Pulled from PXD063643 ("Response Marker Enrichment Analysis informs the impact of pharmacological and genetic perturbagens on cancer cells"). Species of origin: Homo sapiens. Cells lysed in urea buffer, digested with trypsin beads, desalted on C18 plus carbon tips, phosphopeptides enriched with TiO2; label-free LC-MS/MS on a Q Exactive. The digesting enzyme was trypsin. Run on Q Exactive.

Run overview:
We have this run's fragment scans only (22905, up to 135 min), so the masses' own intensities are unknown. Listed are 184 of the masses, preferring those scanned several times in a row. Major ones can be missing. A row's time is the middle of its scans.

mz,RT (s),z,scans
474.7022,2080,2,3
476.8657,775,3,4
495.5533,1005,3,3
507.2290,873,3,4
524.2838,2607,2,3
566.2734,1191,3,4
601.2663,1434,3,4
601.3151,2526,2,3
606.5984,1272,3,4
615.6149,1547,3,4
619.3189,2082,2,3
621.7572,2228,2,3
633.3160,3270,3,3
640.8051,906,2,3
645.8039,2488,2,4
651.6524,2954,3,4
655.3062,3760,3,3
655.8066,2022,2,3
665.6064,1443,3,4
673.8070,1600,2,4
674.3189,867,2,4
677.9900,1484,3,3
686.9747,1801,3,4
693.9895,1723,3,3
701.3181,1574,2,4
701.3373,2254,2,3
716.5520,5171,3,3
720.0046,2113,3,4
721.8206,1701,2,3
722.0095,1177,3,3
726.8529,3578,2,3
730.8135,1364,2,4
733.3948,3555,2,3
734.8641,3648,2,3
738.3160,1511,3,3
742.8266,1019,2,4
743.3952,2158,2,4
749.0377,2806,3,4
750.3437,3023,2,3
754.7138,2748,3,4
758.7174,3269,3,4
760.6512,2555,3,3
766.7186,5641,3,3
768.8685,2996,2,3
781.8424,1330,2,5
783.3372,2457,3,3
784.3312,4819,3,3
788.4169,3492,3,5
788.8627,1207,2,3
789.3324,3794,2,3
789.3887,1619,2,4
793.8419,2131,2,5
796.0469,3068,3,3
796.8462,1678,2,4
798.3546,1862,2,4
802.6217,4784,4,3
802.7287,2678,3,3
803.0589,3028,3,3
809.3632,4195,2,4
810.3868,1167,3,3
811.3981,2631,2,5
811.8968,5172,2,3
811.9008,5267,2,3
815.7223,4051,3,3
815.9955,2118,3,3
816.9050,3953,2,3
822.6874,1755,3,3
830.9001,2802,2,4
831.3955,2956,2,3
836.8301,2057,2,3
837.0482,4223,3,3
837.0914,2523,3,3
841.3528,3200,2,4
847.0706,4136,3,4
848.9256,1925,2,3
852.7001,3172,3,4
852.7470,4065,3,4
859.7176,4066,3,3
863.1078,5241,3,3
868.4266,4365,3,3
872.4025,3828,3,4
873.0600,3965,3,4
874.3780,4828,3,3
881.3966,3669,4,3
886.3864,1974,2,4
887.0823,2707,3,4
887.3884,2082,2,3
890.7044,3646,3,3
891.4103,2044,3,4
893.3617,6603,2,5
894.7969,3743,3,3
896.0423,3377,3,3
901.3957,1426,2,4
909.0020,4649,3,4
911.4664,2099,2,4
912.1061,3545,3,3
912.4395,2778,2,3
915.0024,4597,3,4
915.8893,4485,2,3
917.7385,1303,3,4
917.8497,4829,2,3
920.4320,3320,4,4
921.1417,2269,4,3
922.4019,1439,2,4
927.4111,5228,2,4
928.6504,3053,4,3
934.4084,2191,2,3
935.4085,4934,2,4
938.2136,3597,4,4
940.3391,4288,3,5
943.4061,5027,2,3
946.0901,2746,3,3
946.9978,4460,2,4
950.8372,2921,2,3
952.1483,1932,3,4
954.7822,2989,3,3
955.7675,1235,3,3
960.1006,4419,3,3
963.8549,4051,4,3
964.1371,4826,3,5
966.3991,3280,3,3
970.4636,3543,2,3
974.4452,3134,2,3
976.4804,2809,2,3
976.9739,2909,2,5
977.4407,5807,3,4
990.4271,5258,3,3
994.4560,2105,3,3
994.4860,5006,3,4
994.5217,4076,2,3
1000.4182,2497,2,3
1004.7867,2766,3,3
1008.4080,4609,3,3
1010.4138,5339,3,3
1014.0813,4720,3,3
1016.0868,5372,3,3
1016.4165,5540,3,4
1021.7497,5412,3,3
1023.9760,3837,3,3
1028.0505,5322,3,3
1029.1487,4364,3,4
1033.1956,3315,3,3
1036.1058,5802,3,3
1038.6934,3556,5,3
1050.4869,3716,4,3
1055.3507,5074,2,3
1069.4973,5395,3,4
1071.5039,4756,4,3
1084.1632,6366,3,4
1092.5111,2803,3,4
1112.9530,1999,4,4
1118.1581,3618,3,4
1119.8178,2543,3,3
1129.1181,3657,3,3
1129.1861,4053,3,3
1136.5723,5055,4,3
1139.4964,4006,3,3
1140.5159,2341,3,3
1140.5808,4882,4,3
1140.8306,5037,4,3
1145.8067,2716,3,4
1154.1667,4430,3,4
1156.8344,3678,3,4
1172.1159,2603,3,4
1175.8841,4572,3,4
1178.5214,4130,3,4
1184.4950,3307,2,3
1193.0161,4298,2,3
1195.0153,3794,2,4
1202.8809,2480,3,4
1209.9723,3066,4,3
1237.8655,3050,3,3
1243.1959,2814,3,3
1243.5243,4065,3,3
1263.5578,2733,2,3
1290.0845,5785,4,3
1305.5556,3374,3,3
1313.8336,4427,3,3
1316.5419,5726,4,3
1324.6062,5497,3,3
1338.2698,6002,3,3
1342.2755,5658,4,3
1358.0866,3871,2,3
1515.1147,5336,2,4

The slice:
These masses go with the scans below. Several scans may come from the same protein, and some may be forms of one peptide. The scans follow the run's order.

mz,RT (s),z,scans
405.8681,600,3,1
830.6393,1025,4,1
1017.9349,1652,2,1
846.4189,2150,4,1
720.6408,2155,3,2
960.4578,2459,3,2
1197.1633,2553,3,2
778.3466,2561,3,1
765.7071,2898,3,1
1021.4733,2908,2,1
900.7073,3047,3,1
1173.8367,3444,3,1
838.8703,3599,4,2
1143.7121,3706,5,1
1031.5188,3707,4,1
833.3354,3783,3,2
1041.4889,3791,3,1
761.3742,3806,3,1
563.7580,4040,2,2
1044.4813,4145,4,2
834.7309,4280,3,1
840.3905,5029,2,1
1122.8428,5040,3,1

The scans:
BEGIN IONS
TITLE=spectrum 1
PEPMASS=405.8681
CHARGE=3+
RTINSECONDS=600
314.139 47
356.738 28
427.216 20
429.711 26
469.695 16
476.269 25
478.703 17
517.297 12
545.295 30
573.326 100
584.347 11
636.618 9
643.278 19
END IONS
Hits:
1) RAT[+79.9663]PHPSELK (75%)
Protein: Protein scribble homolog (SCRIB, Q14160), if the peptide is right
Fragment ions: 476.269 [y4]; 573.326 [y5]; 643.278 [b5]; 478.703 [b8(2+)]; 545.295 [b5-H3PO4]; 429.711 [b8-H3PO4(2+)]; 469.695 [b8-H2O(2+)]; 427.216 [PSEL internal]

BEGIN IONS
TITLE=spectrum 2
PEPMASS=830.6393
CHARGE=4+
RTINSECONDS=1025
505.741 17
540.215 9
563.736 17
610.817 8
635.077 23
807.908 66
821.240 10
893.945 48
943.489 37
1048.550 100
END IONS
Hits:
1) GSAS[+79.9663]PHKSS[+79.9663]PQPLVATPSQHHQQQQQQIK (30%)
2) GSASPHKS[+79.9663]S[+79.9663]PQPLVATPSQHHQQQQQQIK (5%)
3) GSAS[+79.9663]PHKS[+79.9663]SPQPLVATPSQHHQQQQQQIK (5%)
4) GS[+79.9663]ASPHKSS[+79.9663]PQPLVATPSQHHQQQQQQIK (5%)
Protein: CXXC-type zinc finger protein 1 (CXXC1, Q9P0U4), if the peptide is right
Fragment ions for the first candidate: 807.908 [y13(2+)]; 893.945 [y15(2+)]; 943.489 [y16(2+)]; 1048.550 [y18(2+)]; 563.736 [b11-H3PO4(2+)]

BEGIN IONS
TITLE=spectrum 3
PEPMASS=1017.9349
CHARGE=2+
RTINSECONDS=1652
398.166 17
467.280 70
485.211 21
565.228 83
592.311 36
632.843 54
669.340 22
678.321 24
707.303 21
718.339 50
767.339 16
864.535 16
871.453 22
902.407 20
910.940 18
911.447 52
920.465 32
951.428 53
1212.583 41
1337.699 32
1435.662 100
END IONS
Hits:
1) QNTASPGS[+79.9663]PVNSHLPGS[+79.9663]PK (90%)
Protein: PH and SEC7 domain-containing protein 4 (PSD4, Q8NDX1)
Fragment ions: 565.228 [y5]; 678.321 [y6]; 902.407 [y8]; 1212.583 [y11]; 767.339 [y14(2+)]; 1435.662 [y14-H3PO4]; 718.339 [y14-H3PO4(2+)]; 398.166 [b4-NH3]

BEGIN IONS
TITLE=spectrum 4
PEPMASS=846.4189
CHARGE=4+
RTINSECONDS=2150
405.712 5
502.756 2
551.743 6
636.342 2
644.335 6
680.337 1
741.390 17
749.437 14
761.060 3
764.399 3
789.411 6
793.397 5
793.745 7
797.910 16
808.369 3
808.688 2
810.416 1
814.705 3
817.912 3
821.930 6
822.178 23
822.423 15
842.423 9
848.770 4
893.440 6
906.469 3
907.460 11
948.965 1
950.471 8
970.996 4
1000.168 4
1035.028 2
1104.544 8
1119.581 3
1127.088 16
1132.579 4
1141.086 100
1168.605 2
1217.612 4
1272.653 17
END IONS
Hits:
1) [-17.0265]-QGRPTLQEGPGLQQKPRPEAEPPS[+79.9663]PPSGDLR (90%)
Protein: TBC1 domain family member 22A (TBC1D22A, Q8WUA7)
Fragment ions: 644.335 [y6]; 741.390 [y7]; 551.743 [y10(2+)]; 636.342 [b6]; 764.399 [b7]; 893.440 [b8]; 950.471 [b9]; 1104.544 [b11]; 1217.612 [b12]; 1141.086 [b21(2+)]; 761.060 [b21(3+)]; 793.397 [b22(3+)]; 810.416 [y8-H3PO4]; 405.712 [y8-H3PO4(2+)]; 907.460 [y9-H3PO4]; 502.756 [y10-H3PO4(2+)]; 842.423 [y16-H3PO4(2+)]; 906.469 [y17-H3PO4(2+)]; 1119.581 [y21-H3PO4(2+)]; 1132.579 [b21-NH3(2+)]; 1272.653 [b24-H3PO4(2+)]; 821.930 [precursor-H3PO4(4+)]; 680.337 [PRPEAE internal]

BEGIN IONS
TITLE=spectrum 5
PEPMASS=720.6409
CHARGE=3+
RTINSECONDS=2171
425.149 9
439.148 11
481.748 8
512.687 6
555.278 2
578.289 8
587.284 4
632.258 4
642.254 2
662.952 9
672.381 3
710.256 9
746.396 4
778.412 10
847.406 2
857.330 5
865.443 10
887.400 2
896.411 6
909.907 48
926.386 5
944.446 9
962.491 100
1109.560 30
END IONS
Hits:
1) SS[+79.9663]PSTENMHFPSSISSQTR (40%)
2) SSPS[+79.9663]TENMHFPSSISSQTR (25%)
3) SSPST[+79.9663]ENMHFPSSISSQTR (15%)
4) S[+79.9663]SPSTENMHFPSSISSQTR (5%)
Protein: C-myc promoter-binding protein (DENND4A, Q7Z401)
Fragment ions for the first candidate: 578.289 [y5]; 778.412 [y7]; 865.443 [y8]; 962.491 [y9]; 481.748 [y9(2+)]; 1109.560 [y10]; 555.278 [y10(2+)]; 896.411 [y16-NH3(2+)]; 944.446 [y17-H2O(2+)]

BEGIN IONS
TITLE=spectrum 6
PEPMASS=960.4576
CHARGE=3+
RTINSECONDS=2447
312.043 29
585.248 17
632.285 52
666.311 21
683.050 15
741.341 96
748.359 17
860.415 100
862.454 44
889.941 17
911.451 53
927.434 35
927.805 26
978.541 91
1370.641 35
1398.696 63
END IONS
Hits:
1) RATLGPT[+79.9663]PTTPPQPPDPSQPPPGPMQH (30%)
2) RATLGPTPTT[+79.9663]PPQPPDPSQPPPGPMQH (20%)
3) RATLGPTPT[+79.9663]TPPQPPDPSQPPPGPMQH (5%)
Protein: E3 ubiquitin-protein ligase PPP1R11 (PPP1R11, O60927), if the peptide is right
Fragment ions for the first candidate: 666.311 [y6]; 860.415 [y8]; 741.341 [y14(2+)]; 1398.696 [b13]; 748.359 [b14(2+)]; 978.541 [b10-H3PO4]; 927.805 [precursor-H3PO4(3+)]

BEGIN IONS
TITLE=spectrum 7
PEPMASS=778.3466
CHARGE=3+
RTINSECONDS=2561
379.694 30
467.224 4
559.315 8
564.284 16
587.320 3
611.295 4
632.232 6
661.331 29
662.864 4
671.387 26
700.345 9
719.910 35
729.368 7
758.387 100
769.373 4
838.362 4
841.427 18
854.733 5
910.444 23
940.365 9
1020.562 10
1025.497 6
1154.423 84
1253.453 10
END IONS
Hits:
1) YLSMSQGAVANANST[+79.9663]PPPYER (75%)
2) YLSMSQGAVANANS[+79.9663]TPPPYER (10%)
Protein: RNA-binding protein 14 (RBM14, Q96PK6)
Fragment ions for the first candidate: 467.224 [y3]; 564.284 [y4]; 661.331 [y5]; 758.387 [y6]; 379.694 [y6(2+)]; 838.362 [b8]; 841.427 [y7-H3PO4]

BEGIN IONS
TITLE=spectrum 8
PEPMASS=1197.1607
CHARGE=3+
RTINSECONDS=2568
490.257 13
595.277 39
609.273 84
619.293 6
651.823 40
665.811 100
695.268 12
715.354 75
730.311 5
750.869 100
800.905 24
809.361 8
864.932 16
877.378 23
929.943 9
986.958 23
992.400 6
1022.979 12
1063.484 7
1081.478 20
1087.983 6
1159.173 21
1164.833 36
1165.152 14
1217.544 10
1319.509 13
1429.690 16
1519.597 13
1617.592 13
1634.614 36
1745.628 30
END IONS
Hits:
1) MFSQVPRTPASGC[+57.0215]YYLNSMT[+79.9663]PEGQEM[+15.9949]Y[+79.9663]LR (50%)
Protein: StAR-related lipid transfer protein 13 (STARD13, Q9Y3M8), if the peptide is right
Fragment ions: 992.400 [y7]; 1617.592 [y12]; 929.943 [b16(2+)]; 986.958 [b17(2+)]; 1519.597 [y12-H3PO4]

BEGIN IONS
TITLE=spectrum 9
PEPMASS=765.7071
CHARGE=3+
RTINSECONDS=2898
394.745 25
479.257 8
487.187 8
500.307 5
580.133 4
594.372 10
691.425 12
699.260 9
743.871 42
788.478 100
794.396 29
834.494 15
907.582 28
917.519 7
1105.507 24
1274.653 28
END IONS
Hits:
1) LSS[+79.9663]LNLTPDPEMEPPPKPPR (45%)
2) LS[+79.9663]SLNLTPDPEMEPPPKPPR (40%)
Protein: [F-actin]-monooxygenase MICAL1 (MICAL1, Q8TDZ2)
Fragment ions for the first candidate: 594.372 [y5]; 691.425 [y6]; 788.478 [y7]; 394.745 [y7(2+)]; 917.519 [y8]; 1274.653 [y11]; 743.871 [y13(2+)]; 794.396 [y14(2+)]; 487.187 [PEME internal]; 699.260 [PDPEME internal]

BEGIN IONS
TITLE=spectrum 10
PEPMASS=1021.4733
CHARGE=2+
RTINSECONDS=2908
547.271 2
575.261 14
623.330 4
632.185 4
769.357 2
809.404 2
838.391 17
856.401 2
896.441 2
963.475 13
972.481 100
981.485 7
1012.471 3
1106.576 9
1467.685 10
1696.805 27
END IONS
Hits:
1) REMASPPS[+79.9663]PLSGEFLDTK (90%)
Protein: Leukocyte immunoglobulin-like receptor subfamily B member 4 (LILRB4, Q8NHJ6) (or a close relative)
Fragment ions: 623.330 [y5]; 809.404 [y7]; 896.441 [y8]; 1106.576 [y10]; 1467.685 [y13]; 575.261 [b5]; 769.357 [b7]; 838.391 [b8-H3PO4]; 1696.805 [b16-H3PO4]; 972.481 [precursor-H3PO4(2+)]; 1012.471 [precursor-H2O(2+)]

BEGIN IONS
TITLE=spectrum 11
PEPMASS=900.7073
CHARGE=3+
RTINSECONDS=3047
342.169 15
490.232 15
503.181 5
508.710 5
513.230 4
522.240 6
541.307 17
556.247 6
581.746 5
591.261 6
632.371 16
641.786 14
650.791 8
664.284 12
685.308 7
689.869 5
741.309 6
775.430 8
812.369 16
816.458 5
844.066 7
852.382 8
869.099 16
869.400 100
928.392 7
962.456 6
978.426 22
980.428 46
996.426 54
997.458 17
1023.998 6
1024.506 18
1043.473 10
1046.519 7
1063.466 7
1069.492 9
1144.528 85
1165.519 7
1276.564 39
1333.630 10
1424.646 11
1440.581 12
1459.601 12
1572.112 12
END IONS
Hits:
1) FGHVDQENS[+79.9663]PSFMFQGSSNTEFK (80%)
2) FGHVDQENSPS[+79.9663]FMFQGSSNTEFK (10%)
Protein: E3 SUMO-protein ligase RanBP2 (RANBP2, P49792)
Fragment ions for the first candidate: 869.400 [y8]; 997.458 [y9]; 1144.528 [y10]; 556.247 [b5]; 980.428 [y9-NH3]; 490.232 [y9-H2O(2+)]; 996.426 [b9-H3PO4]; 664.284 [b12-H3PO4(2+)]

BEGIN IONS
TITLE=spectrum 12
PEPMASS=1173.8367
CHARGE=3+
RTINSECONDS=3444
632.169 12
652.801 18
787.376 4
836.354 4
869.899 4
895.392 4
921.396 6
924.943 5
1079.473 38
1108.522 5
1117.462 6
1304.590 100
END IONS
Hits: not identified

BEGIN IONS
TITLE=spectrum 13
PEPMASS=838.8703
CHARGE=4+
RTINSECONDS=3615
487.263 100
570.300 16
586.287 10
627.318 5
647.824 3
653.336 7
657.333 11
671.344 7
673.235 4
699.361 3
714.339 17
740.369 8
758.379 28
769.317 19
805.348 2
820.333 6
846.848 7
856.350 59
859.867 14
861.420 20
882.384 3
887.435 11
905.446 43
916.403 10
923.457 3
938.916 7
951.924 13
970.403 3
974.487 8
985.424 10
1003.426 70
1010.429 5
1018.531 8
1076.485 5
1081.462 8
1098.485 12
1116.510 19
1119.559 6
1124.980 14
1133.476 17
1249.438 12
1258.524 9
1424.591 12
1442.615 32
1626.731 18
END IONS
Hits:
1) TVAISDAAQLPHDYC[+57.0215]TT[+79.9663]PGGTLFSTT[+79.9663]PGGTR (30%)
2) TVAIS[+79.9663]DAAQLPHDYC[+57.0215]TTPGGTLFSTT[+79.9663]PGGTR (20%)
3) T[+79.9663]VAISDAAQLPHDYC[+57.0215]TTPGGTLFSTT[+79.9663]PGGTR (20%)
4) TVAISDAAQLPHDY[+79.9663]C[+57.0215]TTPGGTLFSTT[+79.9663]PGGTR (10%)
Protein: Eukaryotic translation initiation factor 4E-binding protein 2 (EIF4EBP2, Q13542), if the peptide is right
Fragment ions for the first candidate: 487.263 [y5]; 769.317 [y7]; 856.350 [y8]; 1003.426 [y9]; 1116.510 [y10]; 805.348 [y15(2+)]; 570.300 [y6-H3PO4]; 671.344 [y7-H3PO4]; 758.379 [y8-H3PO4]; 905.446 [y9-H3PO4]; 985.424 [y9-H2O]; 1018.531 [y10-H3PO4]; 1098.485 [y10-H2O]; 1119.559 [y11-H3PO4]; 846.848 [y16-H2O(2+)]; 1424.591 [b26-H2O(2+)]

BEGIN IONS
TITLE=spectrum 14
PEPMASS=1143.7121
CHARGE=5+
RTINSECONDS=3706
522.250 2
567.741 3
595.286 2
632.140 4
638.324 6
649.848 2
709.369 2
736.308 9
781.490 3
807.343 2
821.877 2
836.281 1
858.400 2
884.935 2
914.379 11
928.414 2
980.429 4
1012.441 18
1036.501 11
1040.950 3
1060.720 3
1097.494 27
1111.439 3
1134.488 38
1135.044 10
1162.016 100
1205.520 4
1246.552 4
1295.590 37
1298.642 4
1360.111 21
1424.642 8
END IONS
Hits: no confident match

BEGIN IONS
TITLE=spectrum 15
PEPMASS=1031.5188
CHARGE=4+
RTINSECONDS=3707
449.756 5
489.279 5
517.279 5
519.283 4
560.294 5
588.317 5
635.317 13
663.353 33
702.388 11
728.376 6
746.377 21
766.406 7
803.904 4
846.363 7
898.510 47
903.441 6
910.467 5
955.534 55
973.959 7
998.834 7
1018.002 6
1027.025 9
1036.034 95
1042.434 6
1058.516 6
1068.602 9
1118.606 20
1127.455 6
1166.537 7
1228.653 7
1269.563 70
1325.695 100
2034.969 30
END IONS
Hits: no peptide assigned

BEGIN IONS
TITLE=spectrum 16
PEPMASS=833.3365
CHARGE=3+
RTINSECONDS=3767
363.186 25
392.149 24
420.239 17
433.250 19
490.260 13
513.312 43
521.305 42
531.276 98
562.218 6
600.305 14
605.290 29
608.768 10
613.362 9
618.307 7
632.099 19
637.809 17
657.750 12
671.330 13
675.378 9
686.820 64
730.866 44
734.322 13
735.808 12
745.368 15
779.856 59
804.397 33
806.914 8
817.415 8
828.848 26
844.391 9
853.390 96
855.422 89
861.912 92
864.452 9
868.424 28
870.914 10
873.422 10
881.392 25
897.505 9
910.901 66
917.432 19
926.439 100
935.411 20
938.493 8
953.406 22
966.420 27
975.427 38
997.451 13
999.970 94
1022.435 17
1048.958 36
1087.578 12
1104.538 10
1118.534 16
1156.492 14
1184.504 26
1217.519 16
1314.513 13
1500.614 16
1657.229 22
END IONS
Hits:
1) SSEFEDFWRPPS[+79.9663]PSAS[+79.9663]PASEK (85%)
2) SSEFEDFWRPPS[+79.9663]PS[+79.9663]ASPASEK (10%)
Protein: Zinc finger protein Gfi-1 (GFI1, Q99684)
Fragment ions for the first candidate: 363.186 [y3]; 531.276 [y5]; 953.406 [y9]; 1314.513 [y12]; 657.750 [y12(2+)]; 735.808 [y13(2+)]; 828.848 [y14(2+)]; 1184.504 [b9]; 600.305 [y6-H3PO4]; 671.330 [y7-H3PO4]; 855.422 [y9-H3PO4]; 1022.435 [y10-H3PO4]; 608.768 [y12-H3PO4(2+)]; 686.820 [y13-H3PO4(2+)]; 779.856 [y14-H3PO4(2+)]; 853.390 [y15-H3PO4(2+)]; 910.901 [y16-H3PO4(2+)]; 975.427 [y17-H3PO4(2+)]; 1048.958 [y18-H3PO4(2+)]; 562.218 [b5-H2O]; 392.149 [FED internal]; 490.260 [FWR internal]

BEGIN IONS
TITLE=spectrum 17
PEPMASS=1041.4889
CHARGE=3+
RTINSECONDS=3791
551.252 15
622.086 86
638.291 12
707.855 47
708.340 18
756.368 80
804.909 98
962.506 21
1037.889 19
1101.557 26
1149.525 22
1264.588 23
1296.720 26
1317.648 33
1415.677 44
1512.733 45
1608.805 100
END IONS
Hits:
1) SAFS[+79.9663]PYQTPVAHFPPPPEEPTATAAFGAR with an M+1 precursor (25%)
2) SAFSPYQT[+79.9663]PVAHFPPPPEEPTATAAFGAR with an M+1 precursor (20%)
3) S[+79.9663]AFSPYQTPVAHFPPPPEEPTATAAFGAR with an M+1 precursor (15%)
Protein: Histone-lysine N-methyltransferase SETD1B (SETD1B, Q9UPS6), if the peptide is right
Fragment ions for the first candidate: 962.506 [y10]; 1317.648 [y13]; 707.855 [y14(2+)]; 1608.805 [y16]; 804.909 [y16(2+)]; 1415.677 [b13-H3PO4]; 708.340 [b13-H3PO4(2+)]; 1512.733 [b14-H3PO4]

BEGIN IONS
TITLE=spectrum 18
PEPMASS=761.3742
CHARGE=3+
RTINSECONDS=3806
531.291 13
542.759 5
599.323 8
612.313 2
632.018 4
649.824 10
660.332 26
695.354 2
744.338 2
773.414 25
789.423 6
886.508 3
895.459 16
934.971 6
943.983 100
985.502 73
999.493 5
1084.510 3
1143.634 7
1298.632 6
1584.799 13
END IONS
Hits:
1) TIT[+79.9663]PPDRYDSLGLLELDQR (98%)
Protein: RAC-beta serine/threonine-protein kinase (AKT2, P31751)
Fragment ions: 531.291 [y4]; 660.332 [y5]; 773.414 [y6]; 886.508 [y7]; 1143.634 [y10]; 789.423 [y13(2+)]; 895.459 [y15(2+)]; 943.983 [y16(2+)]; 934.971 [y16-H2O(2+)]; 985.502 [y17-H3PO4(2+)]; 1298.632 [b12-H3PO4]; 649.824 [b12-H3PO4(2+)]

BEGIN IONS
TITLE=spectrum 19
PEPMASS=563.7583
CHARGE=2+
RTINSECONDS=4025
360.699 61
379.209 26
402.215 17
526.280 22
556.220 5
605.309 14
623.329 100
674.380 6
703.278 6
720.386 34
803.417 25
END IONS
Hits:
1) QPT[+79.9663]PPFFGR (99%)
Protein: RNA-binding protein 14 (RBM14, Q96PK6)
Fragment ions: 379.209 [y3]; 526.280 [y4]; 623.329 [y5]; 720.386 [y6]; 360.699 [y6(2+)]; 803.417 [y7-H3PO4]; 402.215 [y7-H3PO4(2+)]

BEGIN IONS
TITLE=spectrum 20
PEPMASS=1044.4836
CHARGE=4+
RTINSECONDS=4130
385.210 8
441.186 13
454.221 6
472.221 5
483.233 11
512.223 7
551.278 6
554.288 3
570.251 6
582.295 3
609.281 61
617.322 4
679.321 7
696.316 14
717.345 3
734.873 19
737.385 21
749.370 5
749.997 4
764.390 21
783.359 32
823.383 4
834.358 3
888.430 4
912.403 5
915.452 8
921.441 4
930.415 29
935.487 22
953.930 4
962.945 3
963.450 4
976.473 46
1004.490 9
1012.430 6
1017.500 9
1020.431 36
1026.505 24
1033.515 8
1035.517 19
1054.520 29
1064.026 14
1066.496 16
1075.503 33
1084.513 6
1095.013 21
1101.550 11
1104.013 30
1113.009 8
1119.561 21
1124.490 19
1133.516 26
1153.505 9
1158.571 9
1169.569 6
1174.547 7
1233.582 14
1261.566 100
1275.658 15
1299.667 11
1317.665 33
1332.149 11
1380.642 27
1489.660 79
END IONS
Hits:
1) LAEAPSPAPTPSPTPVEDLGPQTSTS[+79.9663]PGRLS[+79.9663]PDFAEELR (40%)
2) LAEAPSPAPTPSPTPVEDLGPQTS[+79.9663]TSPGRLS[+79.9663]PDFAEELR (15%)
3) LAEAPSPAPTPSPTPVEDLGPQT[+79.9663]STSPGRLS[+79.9663]PDFAEELR (15%)
4) LAEAPSPAPTPSPTPVEDLGPQTST[+79.9663]SPGRLS[+79.9663]PDFAEELR (5%)
Protein: a variant or close relative of Protein scribble homolog (SCRIB, Q14160), if the peptide is right
Fragment ions for the first candidate: 617.322 [y5]; 764.390 [y6]; 976.473 [y8]; 1124.490 [y19(2+)]; 749.997 [y19(3+)]; 385.210 [b4]; 737.385 [b8]; 935.487 [b10]; 1119.561 [b12]; 1317.665 [b14]; 1158.571 [y10-H3PO4]; 734.873 [y13-H3PO4(2+)]; 912.403 [y16-H3PO4(2+)]; 962.945 [y17-H3PO4(2+)]; 1075.503 [y19-H3PO4(2+)]; 1104.013 [y20-H3PO4(2+)]; 1380.642 [y25-H3PO4(2+)]; 551.278 [b6-H2O]; 1101.550 [b12-H2O]; 1299.667 [b14-H2O]; 963.450 [y17-H3PO4(2+) isotope]

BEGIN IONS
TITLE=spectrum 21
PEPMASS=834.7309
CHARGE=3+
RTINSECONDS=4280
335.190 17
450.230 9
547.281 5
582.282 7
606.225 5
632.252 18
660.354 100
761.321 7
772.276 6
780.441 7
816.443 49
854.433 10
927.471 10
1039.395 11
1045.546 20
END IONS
Hits:
1) QFS[+79.9663]PTMSPTLSSITQGVPLDTSK (35%)
2) QFSPTMS[+79.9663]PTLSSITQGVPLDTSK (30%)
3) QFSPTMSPTLSS[+79.9663]ITQGVPLDTSK (5%)
4) QFSPTMSPTLS[+79.9663]SITQGVPLDTSK (5%)
Protein: CREB-regulated transcription coactivator 2 (CRTC2, Q53ET0), if the peptide is right
Fragment ions for the first candidate: 335.190 [y3]; 660.354 [y6]; 816.443 [y8]; 1045.546 [y10]; 772.276 [b6]; 927.471 [y9-NH3]; 761.321 [b7-H3PO4]; 1039.395 [b9-H2O]

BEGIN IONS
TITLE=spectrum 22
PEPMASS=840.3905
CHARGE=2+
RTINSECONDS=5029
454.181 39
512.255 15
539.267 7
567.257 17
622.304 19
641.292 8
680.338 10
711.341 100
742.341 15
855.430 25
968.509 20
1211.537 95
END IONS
Hits:
1) EEPIY[+79.9663]IITEYMAK (90%)
Protein: Tyrosine-protein kinase Lyn (LYN, P07948)
Fragment ions: 512.255 [y4]; 641.292 [y5]; 742.341 [y6]; 855.430 [y7]; 968.509 [y8]; 1211.537 [y9]; 711.341 [y11(2+)]; 567.257 [PIY[+79.9663]I internal]; 680.338 [PIY[+79.9663]II internal]

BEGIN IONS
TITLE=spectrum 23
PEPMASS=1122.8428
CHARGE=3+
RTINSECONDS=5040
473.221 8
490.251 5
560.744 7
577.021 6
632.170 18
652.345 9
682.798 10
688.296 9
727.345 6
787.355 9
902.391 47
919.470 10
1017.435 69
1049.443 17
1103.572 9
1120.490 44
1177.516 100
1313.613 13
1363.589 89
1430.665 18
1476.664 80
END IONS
Hits:
1) RSDAEEVDFAGWLC[+57.0215]STIGLNQPST[+79.9663]PTHAAGV (65%)
2) RSDAEEVDFAGWLC[+57.0215]STIGLNQPS[+79.9663]TPTHAAGV (25%)
Protein: Dual specificity mitogen-activated protein kinase kinase 1 (MAP2K1, Q02750)
Fragment ions for the first candidate: 652.345 [y7]; 1017.435 [y10]; 688.296 [b6]; 787.355 [b7]; 902.391 [b8]; 1049.443 [b9]; 1120.490 [b10]; 560.744 [b10(2+)]; 1177.516 [b11]; 1363.589 [b12]; 1476.664 [b13]; 919.470 [y10-H3PO4]

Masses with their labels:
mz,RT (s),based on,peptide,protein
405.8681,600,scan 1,RAT[+79.9663]PHPSELK (uncertain),"SCRIB, if the peptide is right"
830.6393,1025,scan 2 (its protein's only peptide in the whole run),GSAS[+79.9663]PHKSS[+79.9663]PQPLVATPSQHHQQQQQQIK (only a guess),"CXXC1, if the peptide is right (rests on one peptide)"
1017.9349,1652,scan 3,QNTASPGS[+79.9663]PVNSHLPGS[+79.9663]PK,PSD4
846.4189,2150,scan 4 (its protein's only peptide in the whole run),[-17.0265]-QGRPTLQEGPGLQQKPRPEAEPPS[+79.9663]PPSGDLR,TBC1D22A (rests on one peptide)
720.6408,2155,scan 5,SS[+79.9663]PSTENMHFPSSISSQTR (site uncertain),DENND4A
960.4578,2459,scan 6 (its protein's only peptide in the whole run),RATLGPT[+79.9663]PTTPPQPPDPSQPPPGPMQH (only a guess),"PPP1R11, if the peptide is right (rests on one peptide)"
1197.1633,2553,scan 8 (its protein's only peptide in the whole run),MFSQVPRTPASGC[+57.0215]YYLNSMT[+79.9663]PEGQEM[+15.9949]Y[+79.9663]LR (uncertain),"STARD13, if the peptide is right (rests on one peptide)"
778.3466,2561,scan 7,YLSMSQGAVANANST[+79.9663]PPPYER (site uncertain),RBM14
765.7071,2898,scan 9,LSS[+79.9663]LNLTPDPEMEPPPKPPR (site uncertain),MICAL1
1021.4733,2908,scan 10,REMASPPS[+79.9663]PLSGEFLDTK,LILRB4 (or a close relative)
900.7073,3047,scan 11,FGHVDQENS[+79.9663]PSFMFQGSSNTEFK (site uncertain),RANBP2
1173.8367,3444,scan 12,not assigned,-
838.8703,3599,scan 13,TVAISDAAQLPHDYC[+57.0215]TT[+79.9663]PGGTLFSTT[+79.9663]PGGTR (only a guess),"EIF4EBP2, if the peptide is right"
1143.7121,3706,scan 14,not assigned,-
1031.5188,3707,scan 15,not assigned,-
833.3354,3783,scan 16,SSEFEDFWRPPS[+79.9663]PSAS[+79.9663]PASEK (site uncertain),GFI1
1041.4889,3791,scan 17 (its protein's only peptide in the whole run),SAFS[+79.9663]PYQTPVAHFPPPPEEPTATAAFGAR with an M+1 precursor (only a guess),"SETD1B, if the peptide is right (rests on one peptide)"
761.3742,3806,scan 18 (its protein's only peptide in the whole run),TIT[+79.9663]PPDRYDSLGLLELDQR,AKT2 (rests on one peptide)
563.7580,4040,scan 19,QPT[+79.9663]PPFFGR,RBM14
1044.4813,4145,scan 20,LAEAPSPAPTPSPTPVEDLGPQTSTS[+79.9663]PGRLS[+79.9663]PDFAEELR (only a guess),"a variant or close relative of SCRIB, if the peptide is right"
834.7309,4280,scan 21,QFS[+79.9663]PTMSPTLSSITQGVPLDTSK (only a guess),"CRTC2, if the peptide is right"
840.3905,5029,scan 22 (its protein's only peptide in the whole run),EEPIY[+79.9663]IITEYMAK,LYN (rests on one peptide)
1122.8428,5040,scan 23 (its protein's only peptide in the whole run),RSDAEEVDFAGWLC[+57.0215]STIGLNQPST[+79.9663]PTHAAGV (site uncertain),MAP2K1 (rests on one peptide)

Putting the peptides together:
- Scans 7 and 19: 2 peptides of RNA-binding protein 14 (RBM14, Q96PK6). These scans cover residues 204-212 and 558-578 of its 669 residues.